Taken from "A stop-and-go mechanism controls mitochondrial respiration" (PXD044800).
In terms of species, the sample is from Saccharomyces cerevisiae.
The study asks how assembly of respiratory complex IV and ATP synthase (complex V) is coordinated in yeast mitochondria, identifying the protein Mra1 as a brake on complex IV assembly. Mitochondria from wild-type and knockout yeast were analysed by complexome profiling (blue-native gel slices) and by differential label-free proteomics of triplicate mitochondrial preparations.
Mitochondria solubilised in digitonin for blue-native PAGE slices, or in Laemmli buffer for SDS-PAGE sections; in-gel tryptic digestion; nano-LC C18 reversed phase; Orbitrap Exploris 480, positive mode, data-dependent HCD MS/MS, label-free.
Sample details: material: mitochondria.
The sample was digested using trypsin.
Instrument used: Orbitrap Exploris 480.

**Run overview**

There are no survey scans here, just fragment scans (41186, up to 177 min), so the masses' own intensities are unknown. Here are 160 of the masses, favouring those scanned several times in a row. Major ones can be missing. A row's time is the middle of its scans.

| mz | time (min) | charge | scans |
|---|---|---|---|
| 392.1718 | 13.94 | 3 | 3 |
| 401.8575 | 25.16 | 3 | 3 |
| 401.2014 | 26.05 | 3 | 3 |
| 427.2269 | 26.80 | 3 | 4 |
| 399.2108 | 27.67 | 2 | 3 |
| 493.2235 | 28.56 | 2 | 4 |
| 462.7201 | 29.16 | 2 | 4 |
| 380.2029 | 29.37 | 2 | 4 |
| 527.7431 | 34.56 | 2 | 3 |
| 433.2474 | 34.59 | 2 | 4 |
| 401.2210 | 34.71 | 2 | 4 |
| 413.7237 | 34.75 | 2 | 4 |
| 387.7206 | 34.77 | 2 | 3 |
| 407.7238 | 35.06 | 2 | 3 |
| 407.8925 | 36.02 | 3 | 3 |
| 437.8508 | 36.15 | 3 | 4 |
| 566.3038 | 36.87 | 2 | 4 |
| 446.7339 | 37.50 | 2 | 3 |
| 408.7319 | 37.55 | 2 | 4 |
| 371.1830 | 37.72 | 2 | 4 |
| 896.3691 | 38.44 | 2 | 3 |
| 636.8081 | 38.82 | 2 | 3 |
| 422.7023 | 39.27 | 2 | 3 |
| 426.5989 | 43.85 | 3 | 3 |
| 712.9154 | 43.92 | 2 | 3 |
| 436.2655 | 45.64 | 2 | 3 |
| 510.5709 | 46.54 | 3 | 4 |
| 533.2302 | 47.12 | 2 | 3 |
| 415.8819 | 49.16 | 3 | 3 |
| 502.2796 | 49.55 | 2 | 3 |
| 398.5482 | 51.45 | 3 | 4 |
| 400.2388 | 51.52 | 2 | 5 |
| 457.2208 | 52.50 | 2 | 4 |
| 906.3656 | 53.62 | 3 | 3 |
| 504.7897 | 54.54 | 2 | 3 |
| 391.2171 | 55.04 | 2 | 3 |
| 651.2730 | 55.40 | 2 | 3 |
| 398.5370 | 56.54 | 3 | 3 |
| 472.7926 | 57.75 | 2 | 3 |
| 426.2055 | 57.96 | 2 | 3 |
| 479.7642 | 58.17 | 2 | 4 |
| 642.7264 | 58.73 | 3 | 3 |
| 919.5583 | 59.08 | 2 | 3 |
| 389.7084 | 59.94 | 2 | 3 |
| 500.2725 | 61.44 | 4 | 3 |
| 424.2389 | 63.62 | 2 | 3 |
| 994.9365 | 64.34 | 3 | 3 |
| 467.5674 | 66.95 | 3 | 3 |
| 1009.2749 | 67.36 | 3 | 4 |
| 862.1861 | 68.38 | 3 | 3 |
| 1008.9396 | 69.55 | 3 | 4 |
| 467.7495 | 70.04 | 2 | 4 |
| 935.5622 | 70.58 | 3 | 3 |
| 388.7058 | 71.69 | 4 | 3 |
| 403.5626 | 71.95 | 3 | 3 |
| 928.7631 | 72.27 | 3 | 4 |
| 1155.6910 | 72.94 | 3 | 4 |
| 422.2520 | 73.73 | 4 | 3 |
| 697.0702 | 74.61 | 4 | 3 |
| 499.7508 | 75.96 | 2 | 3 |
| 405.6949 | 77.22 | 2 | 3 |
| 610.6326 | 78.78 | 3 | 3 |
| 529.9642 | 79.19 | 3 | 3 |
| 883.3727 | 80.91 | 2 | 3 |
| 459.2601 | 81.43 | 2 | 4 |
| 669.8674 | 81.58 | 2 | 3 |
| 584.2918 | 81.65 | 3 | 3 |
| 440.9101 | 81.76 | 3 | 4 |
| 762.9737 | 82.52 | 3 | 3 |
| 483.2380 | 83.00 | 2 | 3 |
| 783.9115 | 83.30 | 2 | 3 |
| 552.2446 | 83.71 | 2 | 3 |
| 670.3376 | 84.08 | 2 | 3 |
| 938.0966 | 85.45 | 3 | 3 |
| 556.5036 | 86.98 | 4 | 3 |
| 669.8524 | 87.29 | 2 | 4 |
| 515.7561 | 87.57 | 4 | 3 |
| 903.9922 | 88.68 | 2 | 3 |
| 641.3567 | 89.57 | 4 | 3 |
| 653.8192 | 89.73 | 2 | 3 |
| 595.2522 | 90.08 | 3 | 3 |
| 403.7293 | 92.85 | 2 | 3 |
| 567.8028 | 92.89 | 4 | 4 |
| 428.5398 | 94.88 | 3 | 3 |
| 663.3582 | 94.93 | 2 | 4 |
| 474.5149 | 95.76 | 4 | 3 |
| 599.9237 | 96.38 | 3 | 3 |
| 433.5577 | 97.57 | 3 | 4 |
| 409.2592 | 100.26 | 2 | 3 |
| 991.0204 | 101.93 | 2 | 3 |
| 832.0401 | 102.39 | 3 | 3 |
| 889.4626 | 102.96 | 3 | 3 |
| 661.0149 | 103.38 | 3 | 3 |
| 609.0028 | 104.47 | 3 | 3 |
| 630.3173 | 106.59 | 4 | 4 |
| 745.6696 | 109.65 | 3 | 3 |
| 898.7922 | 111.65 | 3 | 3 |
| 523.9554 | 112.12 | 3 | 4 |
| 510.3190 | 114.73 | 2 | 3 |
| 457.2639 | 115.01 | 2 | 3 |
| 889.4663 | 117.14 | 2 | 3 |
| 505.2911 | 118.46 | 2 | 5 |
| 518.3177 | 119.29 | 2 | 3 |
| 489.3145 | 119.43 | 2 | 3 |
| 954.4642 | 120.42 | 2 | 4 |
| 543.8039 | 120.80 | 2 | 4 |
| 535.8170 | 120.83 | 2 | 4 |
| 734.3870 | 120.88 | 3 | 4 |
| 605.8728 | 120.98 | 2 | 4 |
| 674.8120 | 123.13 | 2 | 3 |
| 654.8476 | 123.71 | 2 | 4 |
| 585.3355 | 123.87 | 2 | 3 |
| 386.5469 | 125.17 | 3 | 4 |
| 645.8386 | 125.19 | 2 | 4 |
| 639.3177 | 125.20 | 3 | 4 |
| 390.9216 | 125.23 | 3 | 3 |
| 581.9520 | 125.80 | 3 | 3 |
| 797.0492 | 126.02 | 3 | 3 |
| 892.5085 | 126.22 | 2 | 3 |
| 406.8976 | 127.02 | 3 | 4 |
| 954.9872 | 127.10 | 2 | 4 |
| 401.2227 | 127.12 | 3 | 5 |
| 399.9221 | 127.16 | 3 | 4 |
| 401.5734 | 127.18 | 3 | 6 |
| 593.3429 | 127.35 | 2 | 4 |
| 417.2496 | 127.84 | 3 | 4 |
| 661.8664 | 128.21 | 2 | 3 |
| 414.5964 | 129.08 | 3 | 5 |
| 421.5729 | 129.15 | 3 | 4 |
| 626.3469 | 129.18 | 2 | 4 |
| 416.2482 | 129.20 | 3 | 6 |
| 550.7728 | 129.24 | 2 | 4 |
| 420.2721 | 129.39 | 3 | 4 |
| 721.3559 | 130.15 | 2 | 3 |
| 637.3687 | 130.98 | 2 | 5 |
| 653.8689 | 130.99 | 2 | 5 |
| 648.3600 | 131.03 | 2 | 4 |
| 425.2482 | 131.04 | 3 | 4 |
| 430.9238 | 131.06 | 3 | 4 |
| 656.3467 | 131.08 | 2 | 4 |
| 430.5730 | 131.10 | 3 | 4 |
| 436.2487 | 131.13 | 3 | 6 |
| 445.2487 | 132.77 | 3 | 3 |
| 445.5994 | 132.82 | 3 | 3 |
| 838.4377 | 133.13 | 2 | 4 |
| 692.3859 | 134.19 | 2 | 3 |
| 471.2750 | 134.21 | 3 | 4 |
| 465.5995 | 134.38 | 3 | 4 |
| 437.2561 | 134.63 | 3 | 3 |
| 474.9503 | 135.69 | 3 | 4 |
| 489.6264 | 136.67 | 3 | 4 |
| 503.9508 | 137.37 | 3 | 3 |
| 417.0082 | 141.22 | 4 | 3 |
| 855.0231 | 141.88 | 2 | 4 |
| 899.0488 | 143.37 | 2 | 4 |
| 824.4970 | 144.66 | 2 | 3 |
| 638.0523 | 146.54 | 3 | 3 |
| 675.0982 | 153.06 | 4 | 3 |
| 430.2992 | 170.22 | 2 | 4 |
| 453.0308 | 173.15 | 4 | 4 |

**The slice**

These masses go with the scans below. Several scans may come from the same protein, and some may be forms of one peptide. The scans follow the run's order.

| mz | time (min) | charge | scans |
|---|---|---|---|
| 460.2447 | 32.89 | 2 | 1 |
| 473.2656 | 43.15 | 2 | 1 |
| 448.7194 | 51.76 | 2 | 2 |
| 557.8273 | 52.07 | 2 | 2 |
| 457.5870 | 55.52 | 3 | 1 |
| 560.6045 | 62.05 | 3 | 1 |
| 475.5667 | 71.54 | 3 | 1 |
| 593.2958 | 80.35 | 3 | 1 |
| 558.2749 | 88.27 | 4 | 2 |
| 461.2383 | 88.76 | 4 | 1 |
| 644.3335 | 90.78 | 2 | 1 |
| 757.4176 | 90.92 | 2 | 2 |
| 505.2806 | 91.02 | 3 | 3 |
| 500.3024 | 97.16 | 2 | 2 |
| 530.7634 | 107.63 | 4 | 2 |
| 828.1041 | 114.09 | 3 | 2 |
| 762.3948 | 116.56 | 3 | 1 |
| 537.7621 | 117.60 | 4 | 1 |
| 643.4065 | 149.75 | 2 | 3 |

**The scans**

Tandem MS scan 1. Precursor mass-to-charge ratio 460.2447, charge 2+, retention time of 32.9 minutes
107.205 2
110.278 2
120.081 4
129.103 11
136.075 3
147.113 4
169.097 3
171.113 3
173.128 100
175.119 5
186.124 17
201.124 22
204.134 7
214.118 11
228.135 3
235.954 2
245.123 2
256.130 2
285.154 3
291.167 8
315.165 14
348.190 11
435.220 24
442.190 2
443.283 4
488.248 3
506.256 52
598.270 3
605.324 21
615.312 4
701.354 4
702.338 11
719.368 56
Best match: SLNVASGSGK
How sure: near certain
Fragment assignments: y1-H2O 129.103 | y1 147.113 | int(VA) 171.113 | a2 173.128 | y2-H2O 186.124 | b2 201.124 | y2 204.134 | int(NV) 214.118 | int(LN) 228.135 | int(NVA) 285.154 | y3 291.167 | b3 315.165 | y4 348.190 | y5 435.220 | y6-H2O 488.248 | y6 506.256 | y7 605.324 | y8-H2O 701.354 | y8-NH3 702.338 | y8 719.368

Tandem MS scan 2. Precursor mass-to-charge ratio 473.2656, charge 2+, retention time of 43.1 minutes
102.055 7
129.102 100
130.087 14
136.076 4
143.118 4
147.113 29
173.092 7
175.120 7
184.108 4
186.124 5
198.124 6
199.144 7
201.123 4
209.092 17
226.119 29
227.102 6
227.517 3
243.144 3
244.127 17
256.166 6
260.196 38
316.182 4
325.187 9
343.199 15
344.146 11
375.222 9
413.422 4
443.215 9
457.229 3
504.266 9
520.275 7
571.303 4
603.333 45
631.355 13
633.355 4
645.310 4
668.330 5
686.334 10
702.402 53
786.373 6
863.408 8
Best match: DKVVEDLK
How sure: near certain
Fragment assignments: immonium E 102.055 | y1-H2O 129.102 | y1-NH3 130.087 | y1 147.113 | int(VV) 199.144 | b2-H2O 226.119 | b2-NH3 227.102 | b2 244.127 | y2 260.196 | b3-H2O 325.187 | b3 343.199 | int(VED) 344.146 | y3 375.222 | int(VVED) 443.215 | int(VEDL) 457.229 | y4 504.266 | b5 571.303 | y5 603.333 | b6-H2O 668.330 | b6 686.334 | y6 702.402

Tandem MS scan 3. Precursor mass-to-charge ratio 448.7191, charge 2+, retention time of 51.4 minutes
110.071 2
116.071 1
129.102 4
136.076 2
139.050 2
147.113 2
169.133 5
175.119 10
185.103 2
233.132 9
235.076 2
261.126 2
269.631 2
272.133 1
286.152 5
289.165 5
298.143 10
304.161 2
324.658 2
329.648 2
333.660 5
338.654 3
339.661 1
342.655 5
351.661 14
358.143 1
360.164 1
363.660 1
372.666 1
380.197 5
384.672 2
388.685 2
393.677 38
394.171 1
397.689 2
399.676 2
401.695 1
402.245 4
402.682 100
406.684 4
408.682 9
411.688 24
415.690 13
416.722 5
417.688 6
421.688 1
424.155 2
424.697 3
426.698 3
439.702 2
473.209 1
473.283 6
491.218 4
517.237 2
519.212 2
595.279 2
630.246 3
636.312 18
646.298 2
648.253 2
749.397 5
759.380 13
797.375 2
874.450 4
Best match: M[Oxidation]IM[Dioxidation]ALGGR
How sure: very likely
Fragment assignments: y1 175.119 | a2 233.132 | b2 261.126 | y3-NH3 272.133 | y3 289.165 | y4 402.245 | prec-CH4SO^2 416.722 | b3 424.155 | y5 473.283 | y6 636.312 | y7 749.397

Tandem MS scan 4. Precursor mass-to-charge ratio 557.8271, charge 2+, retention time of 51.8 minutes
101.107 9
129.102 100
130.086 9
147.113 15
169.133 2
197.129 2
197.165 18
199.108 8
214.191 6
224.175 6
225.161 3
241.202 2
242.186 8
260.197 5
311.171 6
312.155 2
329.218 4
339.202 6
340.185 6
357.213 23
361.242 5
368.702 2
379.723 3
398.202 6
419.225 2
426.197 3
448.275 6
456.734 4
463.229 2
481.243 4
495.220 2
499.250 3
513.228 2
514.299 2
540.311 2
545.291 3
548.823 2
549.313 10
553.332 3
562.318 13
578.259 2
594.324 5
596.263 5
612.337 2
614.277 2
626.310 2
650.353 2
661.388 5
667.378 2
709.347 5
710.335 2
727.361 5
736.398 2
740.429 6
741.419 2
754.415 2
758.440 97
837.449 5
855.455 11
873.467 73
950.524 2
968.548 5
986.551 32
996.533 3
Best match: KIDPVNSTLK
How sure: near certain
Fragment assignments: a1 101.107 | y1-H2O 129.102 | y1-NH3 130.086 | y1 147.113 | int(PV-CO) 169.133 | int(PV) 197.129 | a2 214.191 | b2-H2O 224.175 | b2-NH3 225.161 | b2 242.186 | y2 260.197 | int(PVN) 311.171 | int(DPV) 312.155 | a3 329.218 | b3-H2O 339.202 | b3-NH3 340.185 | b3 357.213 | y3 361.242 | b7-H2O^2 368.702 | y7^2 379.723 | int(PVNS) 398.202 | b8-H2O^2 419.225 | int(DPVN) 426.197 | y4 448.275 | int(PVNST) 499.250 | y5-NH3 545.291 | prec-H2O^2 548.823 | prec-NH3^2 549.313 | b5 553.332 | y5 562.318 | int(PVNSTL) 612.337 | b6-NH3 650.353 | y6 661.388 | b6 667.378 | b7-H2O 736.398 | y7-H2O 740.429 | y7-NH3 741.419 | b7 754.415 | y7 758.440 | b8-H2O 837.449 | b8 855.455 | y8 873.467 | b9-H2O 950.524 | b9 968.548 | y9 986.551

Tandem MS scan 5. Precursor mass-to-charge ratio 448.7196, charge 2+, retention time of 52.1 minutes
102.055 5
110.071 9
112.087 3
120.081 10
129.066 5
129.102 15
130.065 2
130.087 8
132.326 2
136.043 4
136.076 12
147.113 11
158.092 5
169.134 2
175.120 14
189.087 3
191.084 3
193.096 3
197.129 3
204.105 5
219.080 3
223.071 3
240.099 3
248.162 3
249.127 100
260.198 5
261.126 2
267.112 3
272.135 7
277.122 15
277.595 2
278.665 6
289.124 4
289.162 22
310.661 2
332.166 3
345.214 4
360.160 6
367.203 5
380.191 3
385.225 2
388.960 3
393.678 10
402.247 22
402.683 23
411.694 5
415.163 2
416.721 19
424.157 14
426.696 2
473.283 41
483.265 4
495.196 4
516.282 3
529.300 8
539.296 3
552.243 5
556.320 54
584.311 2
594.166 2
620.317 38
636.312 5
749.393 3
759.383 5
Same precursor as scan 3. A modification may sit on another residue here, which would move the fragments between the two sites. The peaks in common include that scan's b3, y1, y3, y4 and y5.
Best match: M[Dioxidation]IM[Oxidation]ALGGR
How sure: very likely
Fragment assignments: immonium R-NH3 112.087 | a1 136.043 | y1-NH3 158.092 | y1 175.120 | int(M[Oxidation]A-CO) 191.084 | int(M[Oxidation]A) 219.080 | a2 249.127 | int(IM[Oxidation]) 261.126 | y3-NH3 272.135 | b2 277.122 | y6-CH4SO^2 278.665 | y3 289.162 | y6^2 310.661 | int(IM[Oxidation]A) 332.166 | b3-CH4SO 360.160 | y7^2 367.203 | y4 402.247 | prec-CH4SO^2 416.721 | b3 424.157 | y5 473.283 | b4 495.196 | y6-CH4SO 556.320 | y6 620.317

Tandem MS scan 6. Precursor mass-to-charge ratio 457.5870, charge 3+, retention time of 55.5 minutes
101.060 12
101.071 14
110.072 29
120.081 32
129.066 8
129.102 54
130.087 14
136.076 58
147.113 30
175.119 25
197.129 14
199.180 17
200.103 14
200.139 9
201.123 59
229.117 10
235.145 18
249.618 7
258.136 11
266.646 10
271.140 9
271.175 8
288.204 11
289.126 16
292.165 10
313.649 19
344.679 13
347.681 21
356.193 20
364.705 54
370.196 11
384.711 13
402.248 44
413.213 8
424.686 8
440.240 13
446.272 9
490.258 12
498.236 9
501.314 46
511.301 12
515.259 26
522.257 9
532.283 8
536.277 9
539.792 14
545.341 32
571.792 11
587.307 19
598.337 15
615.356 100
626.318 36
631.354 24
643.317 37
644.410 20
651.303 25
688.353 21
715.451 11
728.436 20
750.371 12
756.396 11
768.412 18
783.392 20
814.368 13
Best match: KRDDQLNVNLR
How sure: near certain
Fragment assignments: immonium Q 101.071 | y1 175.119 | b4-NH3^2 249.618 | b4^2 258.136 | y2-NH3 271.175 | y2 288.204 | b5-NH3^2 313.649 | int(QLN) 356.193 | b6-NH3^2 370.196 | y3 402.248 | b4-NH3 498.236 | y4 501.314 | b4 515.259 | y5-NH3 598.337 | y5 615.356 | b5 643.317 | y6 728.436 | b6 756.396

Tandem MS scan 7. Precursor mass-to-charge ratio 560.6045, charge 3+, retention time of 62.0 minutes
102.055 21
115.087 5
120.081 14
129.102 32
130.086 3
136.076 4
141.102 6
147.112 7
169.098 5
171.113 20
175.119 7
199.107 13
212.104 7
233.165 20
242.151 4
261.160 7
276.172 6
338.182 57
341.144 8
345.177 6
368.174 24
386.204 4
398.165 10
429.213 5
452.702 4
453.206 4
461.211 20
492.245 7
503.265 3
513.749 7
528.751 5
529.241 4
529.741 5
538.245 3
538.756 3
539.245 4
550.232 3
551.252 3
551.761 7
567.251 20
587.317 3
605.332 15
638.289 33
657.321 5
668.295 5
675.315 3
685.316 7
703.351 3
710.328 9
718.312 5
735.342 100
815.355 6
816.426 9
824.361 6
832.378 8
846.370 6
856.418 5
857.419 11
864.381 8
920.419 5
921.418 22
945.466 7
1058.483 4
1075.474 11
Best match: IFKTDPNEPANDYR
How sure: near certain
Fragment assignments: immonium E 102.055 | immonium F 120.081 | immonium Y 136.076 | int(PA-CO) 141.102 | int(PA) 169.098 | y1 175.119 | int(PN) 212.104 | a2 233.165 | b2 261.160 | int(FK) 276.172 | y2 338.182 | int(PNE) 341.144 | int(KTD) 345.177 | y6^2 368.174 | int(PAND) 398.165 | y3 453.206 | int(FKTD) 492.245 | y9-H2O^2 529.241 | y9-H2O^2 iso1 529.741 | y9^2 538.245 | y4 567.251 | b5-H2O 587.317 | b5 605.332 | y5 638.289 | y12^2 710.328 | y6-NH3 718.312 | y6 735.342 | b7 816.426 | y7-H2O 846.370 | y7 864.381 | b8 945.466 | y9 1075.474

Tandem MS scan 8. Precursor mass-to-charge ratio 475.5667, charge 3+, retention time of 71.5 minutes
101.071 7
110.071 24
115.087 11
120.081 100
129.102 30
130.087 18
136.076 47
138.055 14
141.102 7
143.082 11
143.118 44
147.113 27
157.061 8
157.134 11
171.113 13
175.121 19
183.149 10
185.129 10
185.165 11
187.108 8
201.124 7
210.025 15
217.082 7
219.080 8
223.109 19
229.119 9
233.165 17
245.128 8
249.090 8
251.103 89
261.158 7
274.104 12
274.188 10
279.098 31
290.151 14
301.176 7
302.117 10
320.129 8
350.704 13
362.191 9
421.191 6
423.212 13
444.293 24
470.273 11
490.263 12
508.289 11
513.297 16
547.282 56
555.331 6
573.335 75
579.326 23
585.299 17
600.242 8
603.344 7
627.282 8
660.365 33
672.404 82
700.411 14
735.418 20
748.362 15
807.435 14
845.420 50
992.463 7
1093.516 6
Best match: IAM[Oxidation]TFPYDSHVK
How sure: near certain
Fragment assignments: immonium H 110.071 | immonium F 120.081 | y1-H2O 129.102 | y1-NH3 130.087 | immonium Y 136.076 | y1 147.113 | a2 157.134 | b2 185.129 | int(AM[Oxidation]T-H2O) 302.117 | int(AM[Oxidation]T) 320.129 | y7^2 423.212 | y4 470.273 | y5 585.299 | int(PYDSH) 600.242 | y6 748.362 | y7 845.420

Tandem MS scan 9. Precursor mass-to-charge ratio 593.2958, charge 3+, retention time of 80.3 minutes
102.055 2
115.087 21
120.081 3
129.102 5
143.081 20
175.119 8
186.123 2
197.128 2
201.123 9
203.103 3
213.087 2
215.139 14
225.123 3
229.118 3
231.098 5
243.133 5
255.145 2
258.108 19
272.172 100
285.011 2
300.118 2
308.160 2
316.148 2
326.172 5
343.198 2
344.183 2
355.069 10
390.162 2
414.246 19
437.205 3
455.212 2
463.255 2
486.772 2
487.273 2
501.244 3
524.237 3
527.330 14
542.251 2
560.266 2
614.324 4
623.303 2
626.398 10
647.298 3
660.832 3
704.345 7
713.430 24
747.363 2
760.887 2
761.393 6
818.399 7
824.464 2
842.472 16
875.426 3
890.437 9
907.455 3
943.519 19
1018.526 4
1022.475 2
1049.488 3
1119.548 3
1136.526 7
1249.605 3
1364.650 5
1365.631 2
Best match: AADLSSNTKEFINDPR
How sure: near certain
Fragment assignments: immonium E 102.055 | a2 115.087 | immonium F 120.081 | b2 143.081 | y1 175.119 | int(LS) 201.123 | int(DP) 213.087 | int(DL) 229.118 | y2-NH3 255.145 | b3 258.108 | y2 272.172 | int(DLS) 316.148 | int(SSNT) 390.162 | y7-NH3^2 437.205 | y4 501.244 | y5 614.324 | y11^2 660.832 | y12^2 704.345 | y13^2 760.887 | y6 761.393 | y14^2 818.399 | y7 890.437 | y8 1018.526

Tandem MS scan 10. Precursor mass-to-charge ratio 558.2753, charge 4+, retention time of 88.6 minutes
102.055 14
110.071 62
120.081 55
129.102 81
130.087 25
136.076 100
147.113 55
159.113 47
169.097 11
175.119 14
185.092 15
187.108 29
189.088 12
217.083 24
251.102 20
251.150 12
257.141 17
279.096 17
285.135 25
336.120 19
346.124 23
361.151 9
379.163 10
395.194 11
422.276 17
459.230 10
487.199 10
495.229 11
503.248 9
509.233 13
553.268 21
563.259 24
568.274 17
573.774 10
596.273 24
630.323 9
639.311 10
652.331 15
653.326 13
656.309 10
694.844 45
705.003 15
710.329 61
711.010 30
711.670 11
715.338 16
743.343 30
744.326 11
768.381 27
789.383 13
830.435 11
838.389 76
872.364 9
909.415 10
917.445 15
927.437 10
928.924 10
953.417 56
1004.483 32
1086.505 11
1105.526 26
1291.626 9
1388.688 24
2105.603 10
Best match: VSEELHFPSVTSGAHDDFKK
How sure: near certain
Fragment assignments: immonium E 102.055 | immonium H 110.071 | immonium F 120.081 | y1-H2O 129.102 | y1-NH3 130.087 | y1 147.113 | a2 159.113 | b2-H2O 169.097 | int(PS) 185.092 | b2 187.108 | int(TS) 189.088 | int(SE) 217.083 | int(LH) 251.150 | int(HF-CO) 257.141 | int(HF) 285.135 | int(SEE) 346.124 | y6^2 395.194 | y3 422.276 | y8^2 459.230 | int(EELH) 509.233 | y10^2 553.268 | y5 652.331 | y13^2 694.844 | y19^3 711.010 | y14^2 768.381 | y6 789.383 | b16-H2O^2 838.389 | y8 917.445 | y9 1004.483 | y10 1105.526 | y12 1291.626 | y13 1388.688

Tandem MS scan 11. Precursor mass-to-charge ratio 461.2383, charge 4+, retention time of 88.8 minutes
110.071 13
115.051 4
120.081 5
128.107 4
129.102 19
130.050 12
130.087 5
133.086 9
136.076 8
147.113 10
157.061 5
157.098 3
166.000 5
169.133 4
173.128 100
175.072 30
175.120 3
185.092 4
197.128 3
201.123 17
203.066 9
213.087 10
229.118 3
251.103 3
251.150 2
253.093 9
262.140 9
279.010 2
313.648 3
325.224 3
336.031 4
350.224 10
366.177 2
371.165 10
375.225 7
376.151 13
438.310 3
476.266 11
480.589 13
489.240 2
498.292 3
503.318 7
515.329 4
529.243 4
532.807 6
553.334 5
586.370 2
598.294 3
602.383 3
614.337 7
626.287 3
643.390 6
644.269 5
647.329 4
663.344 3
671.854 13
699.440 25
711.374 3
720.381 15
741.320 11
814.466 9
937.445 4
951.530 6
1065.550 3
Best match: SLDSPDYLHDPVKIDK
How sure: near certain
Fragment assignments: immonium H 110.071 | y1-H2O 129.102 | y1-NH3 130.087 | immonium Y 136.076 | y1 147.113 | int(SP-CO) 157.098 | int(PV-CO) 169.133 | a2 173.128 | int(DS-CO) 175.072 | int(SP) 185.092 | int(PV) 197.128 | b2 201.123 | int(DS) 203.066 | int(PD) 213.087 | int(LD) 229.118 | int(LH) 251.150 | int(HD) 253.093 | y2 262.140 | int(PVK) 325.224 | y6^2 350.224 | int(LHD) 366.177 | y3 375.225 | int(PDY) 376.151 | int(PVKI) 438.310 | y8^2 476.266 | y12^3 480.589 | y4 503.318 | int(DYLH) 529.243 | y9^2 532.807 | int(PVKID) 553.334 | y5 602.383 | y10^2 614.337 | y11-NH3^2 663.344 | y11^2 671.854 | y6 699.440 | y12-H2O^2 711.374 | y12^2 720.381 | int(PDYLHD) 741.320 | y7 814.466 | y8 951.530

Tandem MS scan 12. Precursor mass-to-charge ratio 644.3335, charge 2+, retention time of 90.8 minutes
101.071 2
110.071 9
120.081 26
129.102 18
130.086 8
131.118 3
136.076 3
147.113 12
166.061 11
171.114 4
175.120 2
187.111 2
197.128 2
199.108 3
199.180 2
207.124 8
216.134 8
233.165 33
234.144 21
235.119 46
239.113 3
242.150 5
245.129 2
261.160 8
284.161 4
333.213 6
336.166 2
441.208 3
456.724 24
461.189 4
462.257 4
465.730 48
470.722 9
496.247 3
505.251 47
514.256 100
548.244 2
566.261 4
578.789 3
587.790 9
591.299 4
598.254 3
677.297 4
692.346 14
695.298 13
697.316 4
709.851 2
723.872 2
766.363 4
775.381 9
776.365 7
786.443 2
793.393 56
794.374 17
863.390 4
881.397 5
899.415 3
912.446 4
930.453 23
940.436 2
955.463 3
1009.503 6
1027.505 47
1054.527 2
Best match: LFPHTTEEVSK
How sure: near certain
Fragment assignments: immonium H 110.071 | immonium F 120.081 | y1-H2O 129.102 | y1-NH3 130.086 | y1 147.113 | int(PH-CO) 207.124 | y2-H2O 216.134 | a2 233.165 | y2 234.144 | int(PH) 235.119 | int(HT) 239.113 | int(FP) 245.129 | b2 261.160 | y3 333.213 | int(PHT) 336.166 | y8-H2O^2 456.724 | int(TTEE) 461.189 | y4 462.257 | y8^2 465.730 | y9-H2O^2 505.251 | y9^2 514.256 | y10-H2O^2 578.789 | y10^2 587.790 | y5 591.299 | y6 692.346 | int(PHTTEE) 695.298 | y7-H2O 775.381 | y7-NH3 776.365 | y7 793.393 | y8-H2O 912.446 | y8 930.453 | y9-H2O 1009.503 | y9 1027.505 | b9 1054.527

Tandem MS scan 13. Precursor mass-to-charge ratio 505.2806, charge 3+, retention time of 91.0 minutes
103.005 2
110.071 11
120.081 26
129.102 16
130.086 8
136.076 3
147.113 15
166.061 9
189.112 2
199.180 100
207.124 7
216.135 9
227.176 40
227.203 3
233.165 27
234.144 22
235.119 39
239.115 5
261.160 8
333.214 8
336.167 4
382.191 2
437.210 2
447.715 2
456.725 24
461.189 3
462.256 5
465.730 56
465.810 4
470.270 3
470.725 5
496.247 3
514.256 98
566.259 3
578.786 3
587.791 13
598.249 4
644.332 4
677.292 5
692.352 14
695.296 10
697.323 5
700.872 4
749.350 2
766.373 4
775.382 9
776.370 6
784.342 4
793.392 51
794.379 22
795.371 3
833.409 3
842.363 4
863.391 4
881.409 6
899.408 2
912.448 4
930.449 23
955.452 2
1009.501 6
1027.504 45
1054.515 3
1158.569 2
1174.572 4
Compared with scan 12, this peptide measures about 226.17 Da heavier. Shared peaks include scan 12's y4, y6, y7, y8, y8^2, y9, y9^2 and y10^2.
Best match: IILFPHTTEEVSK
How sure: near certain
Fragment assignments: immonium H 110.071 | immonium F 120.081 | y1-H2O 129.102 | y1-NH3 130.086 | y1 147.113 | a2 199.180 | int(PH-CO) 207.124 | y2-H2O 216.135 | b2 227.176 | int(LF-CO) 233.165 | y2 234.144 | int(PH) 235.119 | int(HT) 239.115 | int(LF) 261.160 | y3 333.214 | int(PHT) 336.167 | y8-H2O^2 456.725 | int(TTEE) 461.189 | y4 462.256 | y8^2 465.730 | y9^2 514.256 | int(PHTTE) 566.259 | y10-H2O^2 578.786 | y10^2 587.791 | y11^2 644.332 | y6 692.352 | int(PHTTEE) 695.296 | y12^2 700.872 | y7-H2O 775.382 | y7-NH3 776.370 | y7 793.392 | y8-H2O 912.448 | y8 930.449 | y9-H2O 1009.501 | y9 1027.504 | y10 1174.572

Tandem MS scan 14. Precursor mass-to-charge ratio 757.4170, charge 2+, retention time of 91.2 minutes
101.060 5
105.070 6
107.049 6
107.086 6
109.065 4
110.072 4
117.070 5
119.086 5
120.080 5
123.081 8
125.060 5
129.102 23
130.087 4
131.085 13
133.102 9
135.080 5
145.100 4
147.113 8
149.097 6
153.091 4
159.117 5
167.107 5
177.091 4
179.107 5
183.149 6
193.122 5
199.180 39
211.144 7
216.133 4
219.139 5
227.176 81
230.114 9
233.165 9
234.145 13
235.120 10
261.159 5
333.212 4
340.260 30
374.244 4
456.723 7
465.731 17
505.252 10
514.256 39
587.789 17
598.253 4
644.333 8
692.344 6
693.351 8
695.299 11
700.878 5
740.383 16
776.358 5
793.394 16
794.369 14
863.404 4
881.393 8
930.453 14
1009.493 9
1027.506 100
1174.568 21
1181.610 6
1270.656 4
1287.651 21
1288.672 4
The same neutral mass as scan 13, at another charge and at about the same time. Recurring here: that scan's y8, y8^2, y9, y9^2, y10, y10^2, y11^2 and y12^2.
Best match: IILFPHTTEEVSK
How sure: near certain
Fragment assignments: immonium H 110.072 | immonium F 120.080 | y1-H2O 129.102 | y1-NH3 130.087 | y1 147.113 | a2 199.180 | y2-H2O 216.133 | b2 227.176 | int(LF-CO) 233.165 | y2 234.145 | int(PH) 235.120 | int(LF) 261.159 | y3 333.212 | b3 340.260 | int(ILF) 374.244 | y8-H2O^2 456.723 | y8^2 465.731 | y9-H2O^2 505.252 | y9^2 514.256 | y10^2 587.789 | y11^2 644.333 | y6 692.344 | int(PHTTEE) 695.299 | y12^2 700.878 | y7 793.394 | y8 930.453 | y9-H2O 1009.493 | y9 1027.506 | y10 1174.568 | b10 1181.610 | y11 1287.651

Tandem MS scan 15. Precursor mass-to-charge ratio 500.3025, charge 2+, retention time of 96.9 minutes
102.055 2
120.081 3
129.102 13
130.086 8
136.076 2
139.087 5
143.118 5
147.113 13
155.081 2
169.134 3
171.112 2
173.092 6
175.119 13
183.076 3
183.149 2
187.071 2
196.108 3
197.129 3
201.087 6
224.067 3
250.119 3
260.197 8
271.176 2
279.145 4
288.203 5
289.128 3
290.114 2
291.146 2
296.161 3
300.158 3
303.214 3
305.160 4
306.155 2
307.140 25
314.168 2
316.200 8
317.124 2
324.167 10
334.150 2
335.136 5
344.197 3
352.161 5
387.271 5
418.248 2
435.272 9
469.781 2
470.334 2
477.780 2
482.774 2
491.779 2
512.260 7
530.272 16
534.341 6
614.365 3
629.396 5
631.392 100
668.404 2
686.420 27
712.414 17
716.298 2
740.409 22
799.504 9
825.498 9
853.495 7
Best match: [Formyl]-RFPTPILK
How sure: toss-up
Runners-up: RFPT[Formyl]PILK, long shot
Positional isomers that this scan does not fully resolve.
Fragment assignments, taking the likeliest candidate: immonium F 120.081 | y1-H2O 129.102 | y1-NH3 130.086 | y1 147.113 | y2 260.197 | int(PTP) 296.161 | b5-H2O^2 305.160 | b5^2 314.168 | b7-H2O^2 418.248 | y4 470.334 | b4-H2O 512.260 | b4 530.272 | a6 712.414 | b6 740.409 | a7 825.498 | b7 853.495

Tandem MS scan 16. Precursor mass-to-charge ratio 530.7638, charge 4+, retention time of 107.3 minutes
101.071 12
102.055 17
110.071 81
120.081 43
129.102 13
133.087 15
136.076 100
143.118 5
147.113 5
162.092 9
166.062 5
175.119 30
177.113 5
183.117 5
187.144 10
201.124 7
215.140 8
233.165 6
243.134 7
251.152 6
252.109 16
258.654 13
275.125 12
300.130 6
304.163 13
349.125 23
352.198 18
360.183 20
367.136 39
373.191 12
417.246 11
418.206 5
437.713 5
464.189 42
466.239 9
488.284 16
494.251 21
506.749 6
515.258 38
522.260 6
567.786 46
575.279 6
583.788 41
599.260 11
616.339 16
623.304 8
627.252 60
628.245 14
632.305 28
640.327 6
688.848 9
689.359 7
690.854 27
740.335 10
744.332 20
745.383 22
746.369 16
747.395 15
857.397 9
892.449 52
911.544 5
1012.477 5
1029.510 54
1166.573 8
Best match: HNDPYITIHHFEQAIER
How sure: near certain
Fragment assignments: immonium Q 101.071 | immonium E 102.055 | immonium H 110.071 | immonium F 120.081 | immonium Y 136.076 | y1 175.119 | int(IT-CO) 187.144 | int(IT) 215.140 | int(IE) 243.134 | int(IH) 251.152 | b2 252.109 | int(HH) 275.125 | y2 304.163 | b3-H2O 349.125 | int(TIH) 352.198 | b3 367.136 | y3 417.246 | b4 464.189 | y4 488.284 | y8-NH3^2 506.749 | y8^2 515.258 | y9-NH3^2 575.279 | y9^2 583.788 | a5 599.260 | y5 616.339 | b5 627.252 | y10^2 640.327 | y11^2 690.854 | b6 740.335 | b12-NH3^2 744.332 | y6 745.383 | y12^2 747.395 | y7 892.449 | y8-NH3 1012.477 | y8 1029.510 | y9 1166.573

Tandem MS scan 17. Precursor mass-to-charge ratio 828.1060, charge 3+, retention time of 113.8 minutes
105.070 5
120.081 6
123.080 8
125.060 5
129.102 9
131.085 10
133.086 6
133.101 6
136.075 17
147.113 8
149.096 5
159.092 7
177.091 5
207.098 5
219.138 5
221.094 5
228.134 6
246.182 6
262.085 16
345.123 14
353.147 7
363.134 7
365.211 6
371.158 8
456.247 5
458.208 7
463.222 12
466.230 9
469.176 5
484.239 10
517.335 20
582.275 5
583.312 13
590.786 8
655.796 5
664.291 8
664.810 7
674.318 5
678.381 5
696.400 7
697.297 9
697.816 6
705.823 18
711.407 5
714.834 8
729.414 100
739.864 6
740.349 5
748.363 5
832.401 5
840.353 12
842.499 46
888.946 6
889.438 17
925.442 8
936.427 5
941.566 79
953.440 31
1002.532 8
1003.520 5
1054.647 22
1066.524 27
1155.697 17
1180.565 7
Best match: YGTM[Oxidation]KENIINM[Oxidation]TIVLPDGTIVK
How sure: near certain
Fragment assignments: y1-H2O 129.102 | immonium Y 136.075 | y1 147.113 | b2 221.094 | int(NI) 228.134 | y2 246.182 | int(NM[Oxidation]) 262.085 | int(NM[Oxidation]T-H2O) 345.123 | int(NM[Oxidation]T) 363.134 | y7^2 365.211 | int(PDGT) 371.158 | b4 469.176 | int(PDGTI) 484.239 | y5 517.335 | b10-NH3^2 582.275 | int(PDGTIV) 583.312 | b10^2 590.786 | b11-NH3^2 655.796 | b12-H2O^2 705.823 | y7-H2O 711.407 | b12^2 714.834 | y7 729.414 | b7 840.353 | y8 842.499 | b8-CH4SO 889.438 | a8 925.442 | y9 941.566 | b8 953.440 | b9-CH4SO 1002.532 | y10 1054.647 | b9 1066.524 | y11 1155.697 | b10 1180.565

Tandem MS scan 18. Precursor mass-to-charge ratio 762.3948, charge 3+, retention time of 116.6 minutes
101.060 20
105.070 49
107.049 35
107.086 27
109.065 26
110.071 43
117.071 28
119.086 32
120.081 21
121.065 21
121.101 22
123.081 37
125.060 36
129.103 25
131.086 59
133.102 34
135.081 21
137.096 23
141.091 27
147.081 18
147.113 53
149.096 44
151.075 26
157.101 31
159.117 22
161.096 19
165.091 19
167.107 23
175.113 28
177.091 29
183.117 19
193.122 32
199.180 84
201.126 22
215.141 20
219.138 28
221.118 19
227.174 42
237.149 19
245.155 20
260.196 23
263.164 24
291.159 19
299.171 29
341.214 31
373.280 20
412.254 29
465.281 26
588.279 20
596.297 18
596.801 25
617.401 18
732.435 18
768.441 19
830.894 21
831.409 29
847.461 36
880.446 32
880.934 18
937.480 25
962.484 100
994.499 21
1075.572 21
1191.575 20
Best match: LINAIVGHAGDGN[Deamidated]FHAFIVYR
How sure: long shot
Fragment assignments: immonium H 110.071 | immonium F 120.081 | a2 199.180 | b2 227.174 | b3 341.214 | b4 412.254 | y6 768.441 | y15^2 831.409 | y16^2 880.934 | y17^2 937.480

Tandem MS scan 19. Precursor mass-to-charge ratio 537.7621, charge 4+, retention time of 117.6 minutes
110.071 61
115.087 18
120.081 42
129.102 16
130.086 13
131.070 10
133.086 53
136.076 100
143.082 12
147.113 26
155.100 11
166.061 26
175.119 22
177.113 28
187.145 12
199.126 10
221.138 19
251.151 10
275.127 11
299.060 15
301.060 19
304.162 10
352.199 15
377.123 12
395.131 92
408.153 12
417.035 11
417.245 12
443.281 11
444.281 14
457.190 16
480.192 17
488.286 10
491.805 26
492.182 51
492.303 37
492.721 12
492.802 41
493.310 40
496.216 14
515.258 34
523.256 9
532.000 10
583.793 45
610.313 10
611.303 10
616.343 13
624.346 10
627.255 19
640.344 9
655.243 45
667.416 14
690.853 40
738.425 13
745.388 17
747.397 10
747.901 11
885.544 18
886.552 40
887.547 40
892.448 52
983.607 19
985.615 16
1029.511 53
Compared with scan 16, this peptide measures about 27.99 Da heavier. Recurring here: scan 16's y5, y6, y7, y8, y8^2, y9^2, y11^2 and y12^2. Shifted by that mass: that scan's b3 to 395.131, b4 to 492.182, b5 to 655.243.
Best match: [Formyl]-HNDPYITIHHFEQAIER
How sure: very likely
Fragment assignments: immonium H 110.071 | immonium F 120.081 | immonium Y 136.076 | b1 166.061 | y1 175.119 | int(IH) 251.151 | int(HH) 275.127 | y2 304.162 | int(TIH) 352.199 | b3-H2O 377.123 | b3 395.131 | y3 417.245 | y4 488.286 | b4 492.182 | y8^2 515.258 | y9^2 583.793 | y5 616.343 | a5 627.255 | b5 655.243 | y11^2 690.853 | y6 745.388 | y12^2 747.397 | y12^2 iso1 747.901 | y7 892.448 | y8 1029.511

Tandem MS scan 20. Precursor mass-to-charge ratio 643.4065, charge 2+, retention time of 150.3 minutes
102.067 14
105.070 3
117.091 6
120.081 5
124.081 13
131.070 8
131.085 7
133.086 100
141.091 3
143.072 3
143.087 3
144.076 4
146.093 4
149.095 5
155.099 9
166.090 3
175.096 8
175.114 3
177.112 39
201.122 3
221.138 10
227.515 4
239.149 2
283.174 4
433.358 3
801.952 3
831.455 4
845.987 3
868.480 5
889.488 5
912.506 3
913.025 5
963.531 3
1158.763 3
Best match: no peptide assigned

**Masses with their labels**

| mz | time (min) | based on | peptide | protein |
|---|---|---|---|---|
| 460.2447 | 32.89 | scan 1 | SLNVASGSGK | - |
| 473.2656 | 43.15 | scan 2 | DKVVEDLK | DLD1 |
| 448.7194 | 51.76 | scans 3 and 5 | M[Oxidation]IM[Dioxidation]ALGGR | AFG3 |
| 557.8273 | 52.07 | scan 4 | KIDPVNSTLK | DLD1 |
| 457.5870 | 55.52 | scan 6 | KRDDQLNVNLR | HOC1 |
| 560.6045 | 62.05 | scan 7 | IFKTDPNEPANDYR | DLD1 |
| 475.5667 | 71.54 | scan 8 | IAM[Oxidation]TFPYDSHVK | HOC1 |
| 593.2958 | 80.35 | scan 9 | AADLSSNTKEFINDPR | ATP18 |
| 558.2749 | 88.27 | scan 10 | VSEELHFPSVTSGAHDDFKK | AFG3 |
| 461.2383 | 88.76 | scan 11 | SLDSPDYLHDPVKIDK | DLD1 |
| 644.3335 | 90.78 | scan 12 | LFPHTTEEVSK | DLD1 |
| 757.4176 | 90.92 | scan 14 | IILFPHTTEEVSK | DLD1 |
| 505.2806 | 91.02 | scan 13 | IILFPHTTEEVSK | DLD1 |
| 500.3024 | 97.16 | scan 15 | [Formyl]-RFPTPILK (uncertain) | ATP18, if the peptide is right |
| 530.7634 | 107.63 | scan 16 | HNDPYITIHHFEQAIER | AFG3 |
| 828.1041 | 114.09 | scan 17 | YGTM[Oxidation]KENIINM[Oxidation]TIVLPDGTIVK | DLD1 |
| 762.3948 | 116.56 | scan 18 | LINAIVGHAGDGN[Deamidated]FHAFIVYR (only a guess) | DLD1, if the peptide is right |
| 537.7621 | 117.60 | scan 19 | [Formyl]-HNDPYITIHHFEQAIER | AFG3 |
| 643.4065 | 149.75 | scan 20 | unlabelled | - |

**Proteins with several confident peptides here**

- Scans 2, 4, 7, 11, 12, 13, 14 and 17: 7 peptides of D-lactate dehydrogenase [cytochrome] 1, mitochondrial (DLD1, P32891). These scans cover residues 82-91, 94-115, 153-165, 268-289 and 574-587 of its 587 residues. Scan 18 may belong here too.
- Scans 3, 5, 10, 16 and 19: 3 peptides of Mitochondrial inner membrane m-AAA protease component YTA10 (AFG3, P39925). These scans cover residues 519-535 and 610-637 of its 761 residues.
- Scans 6 and 8: 2 peptides of Putative glycosyltransferase HOC1 (HOC1, P47124). These scans cover residues 118-129 and 292-302 of its 396 residues.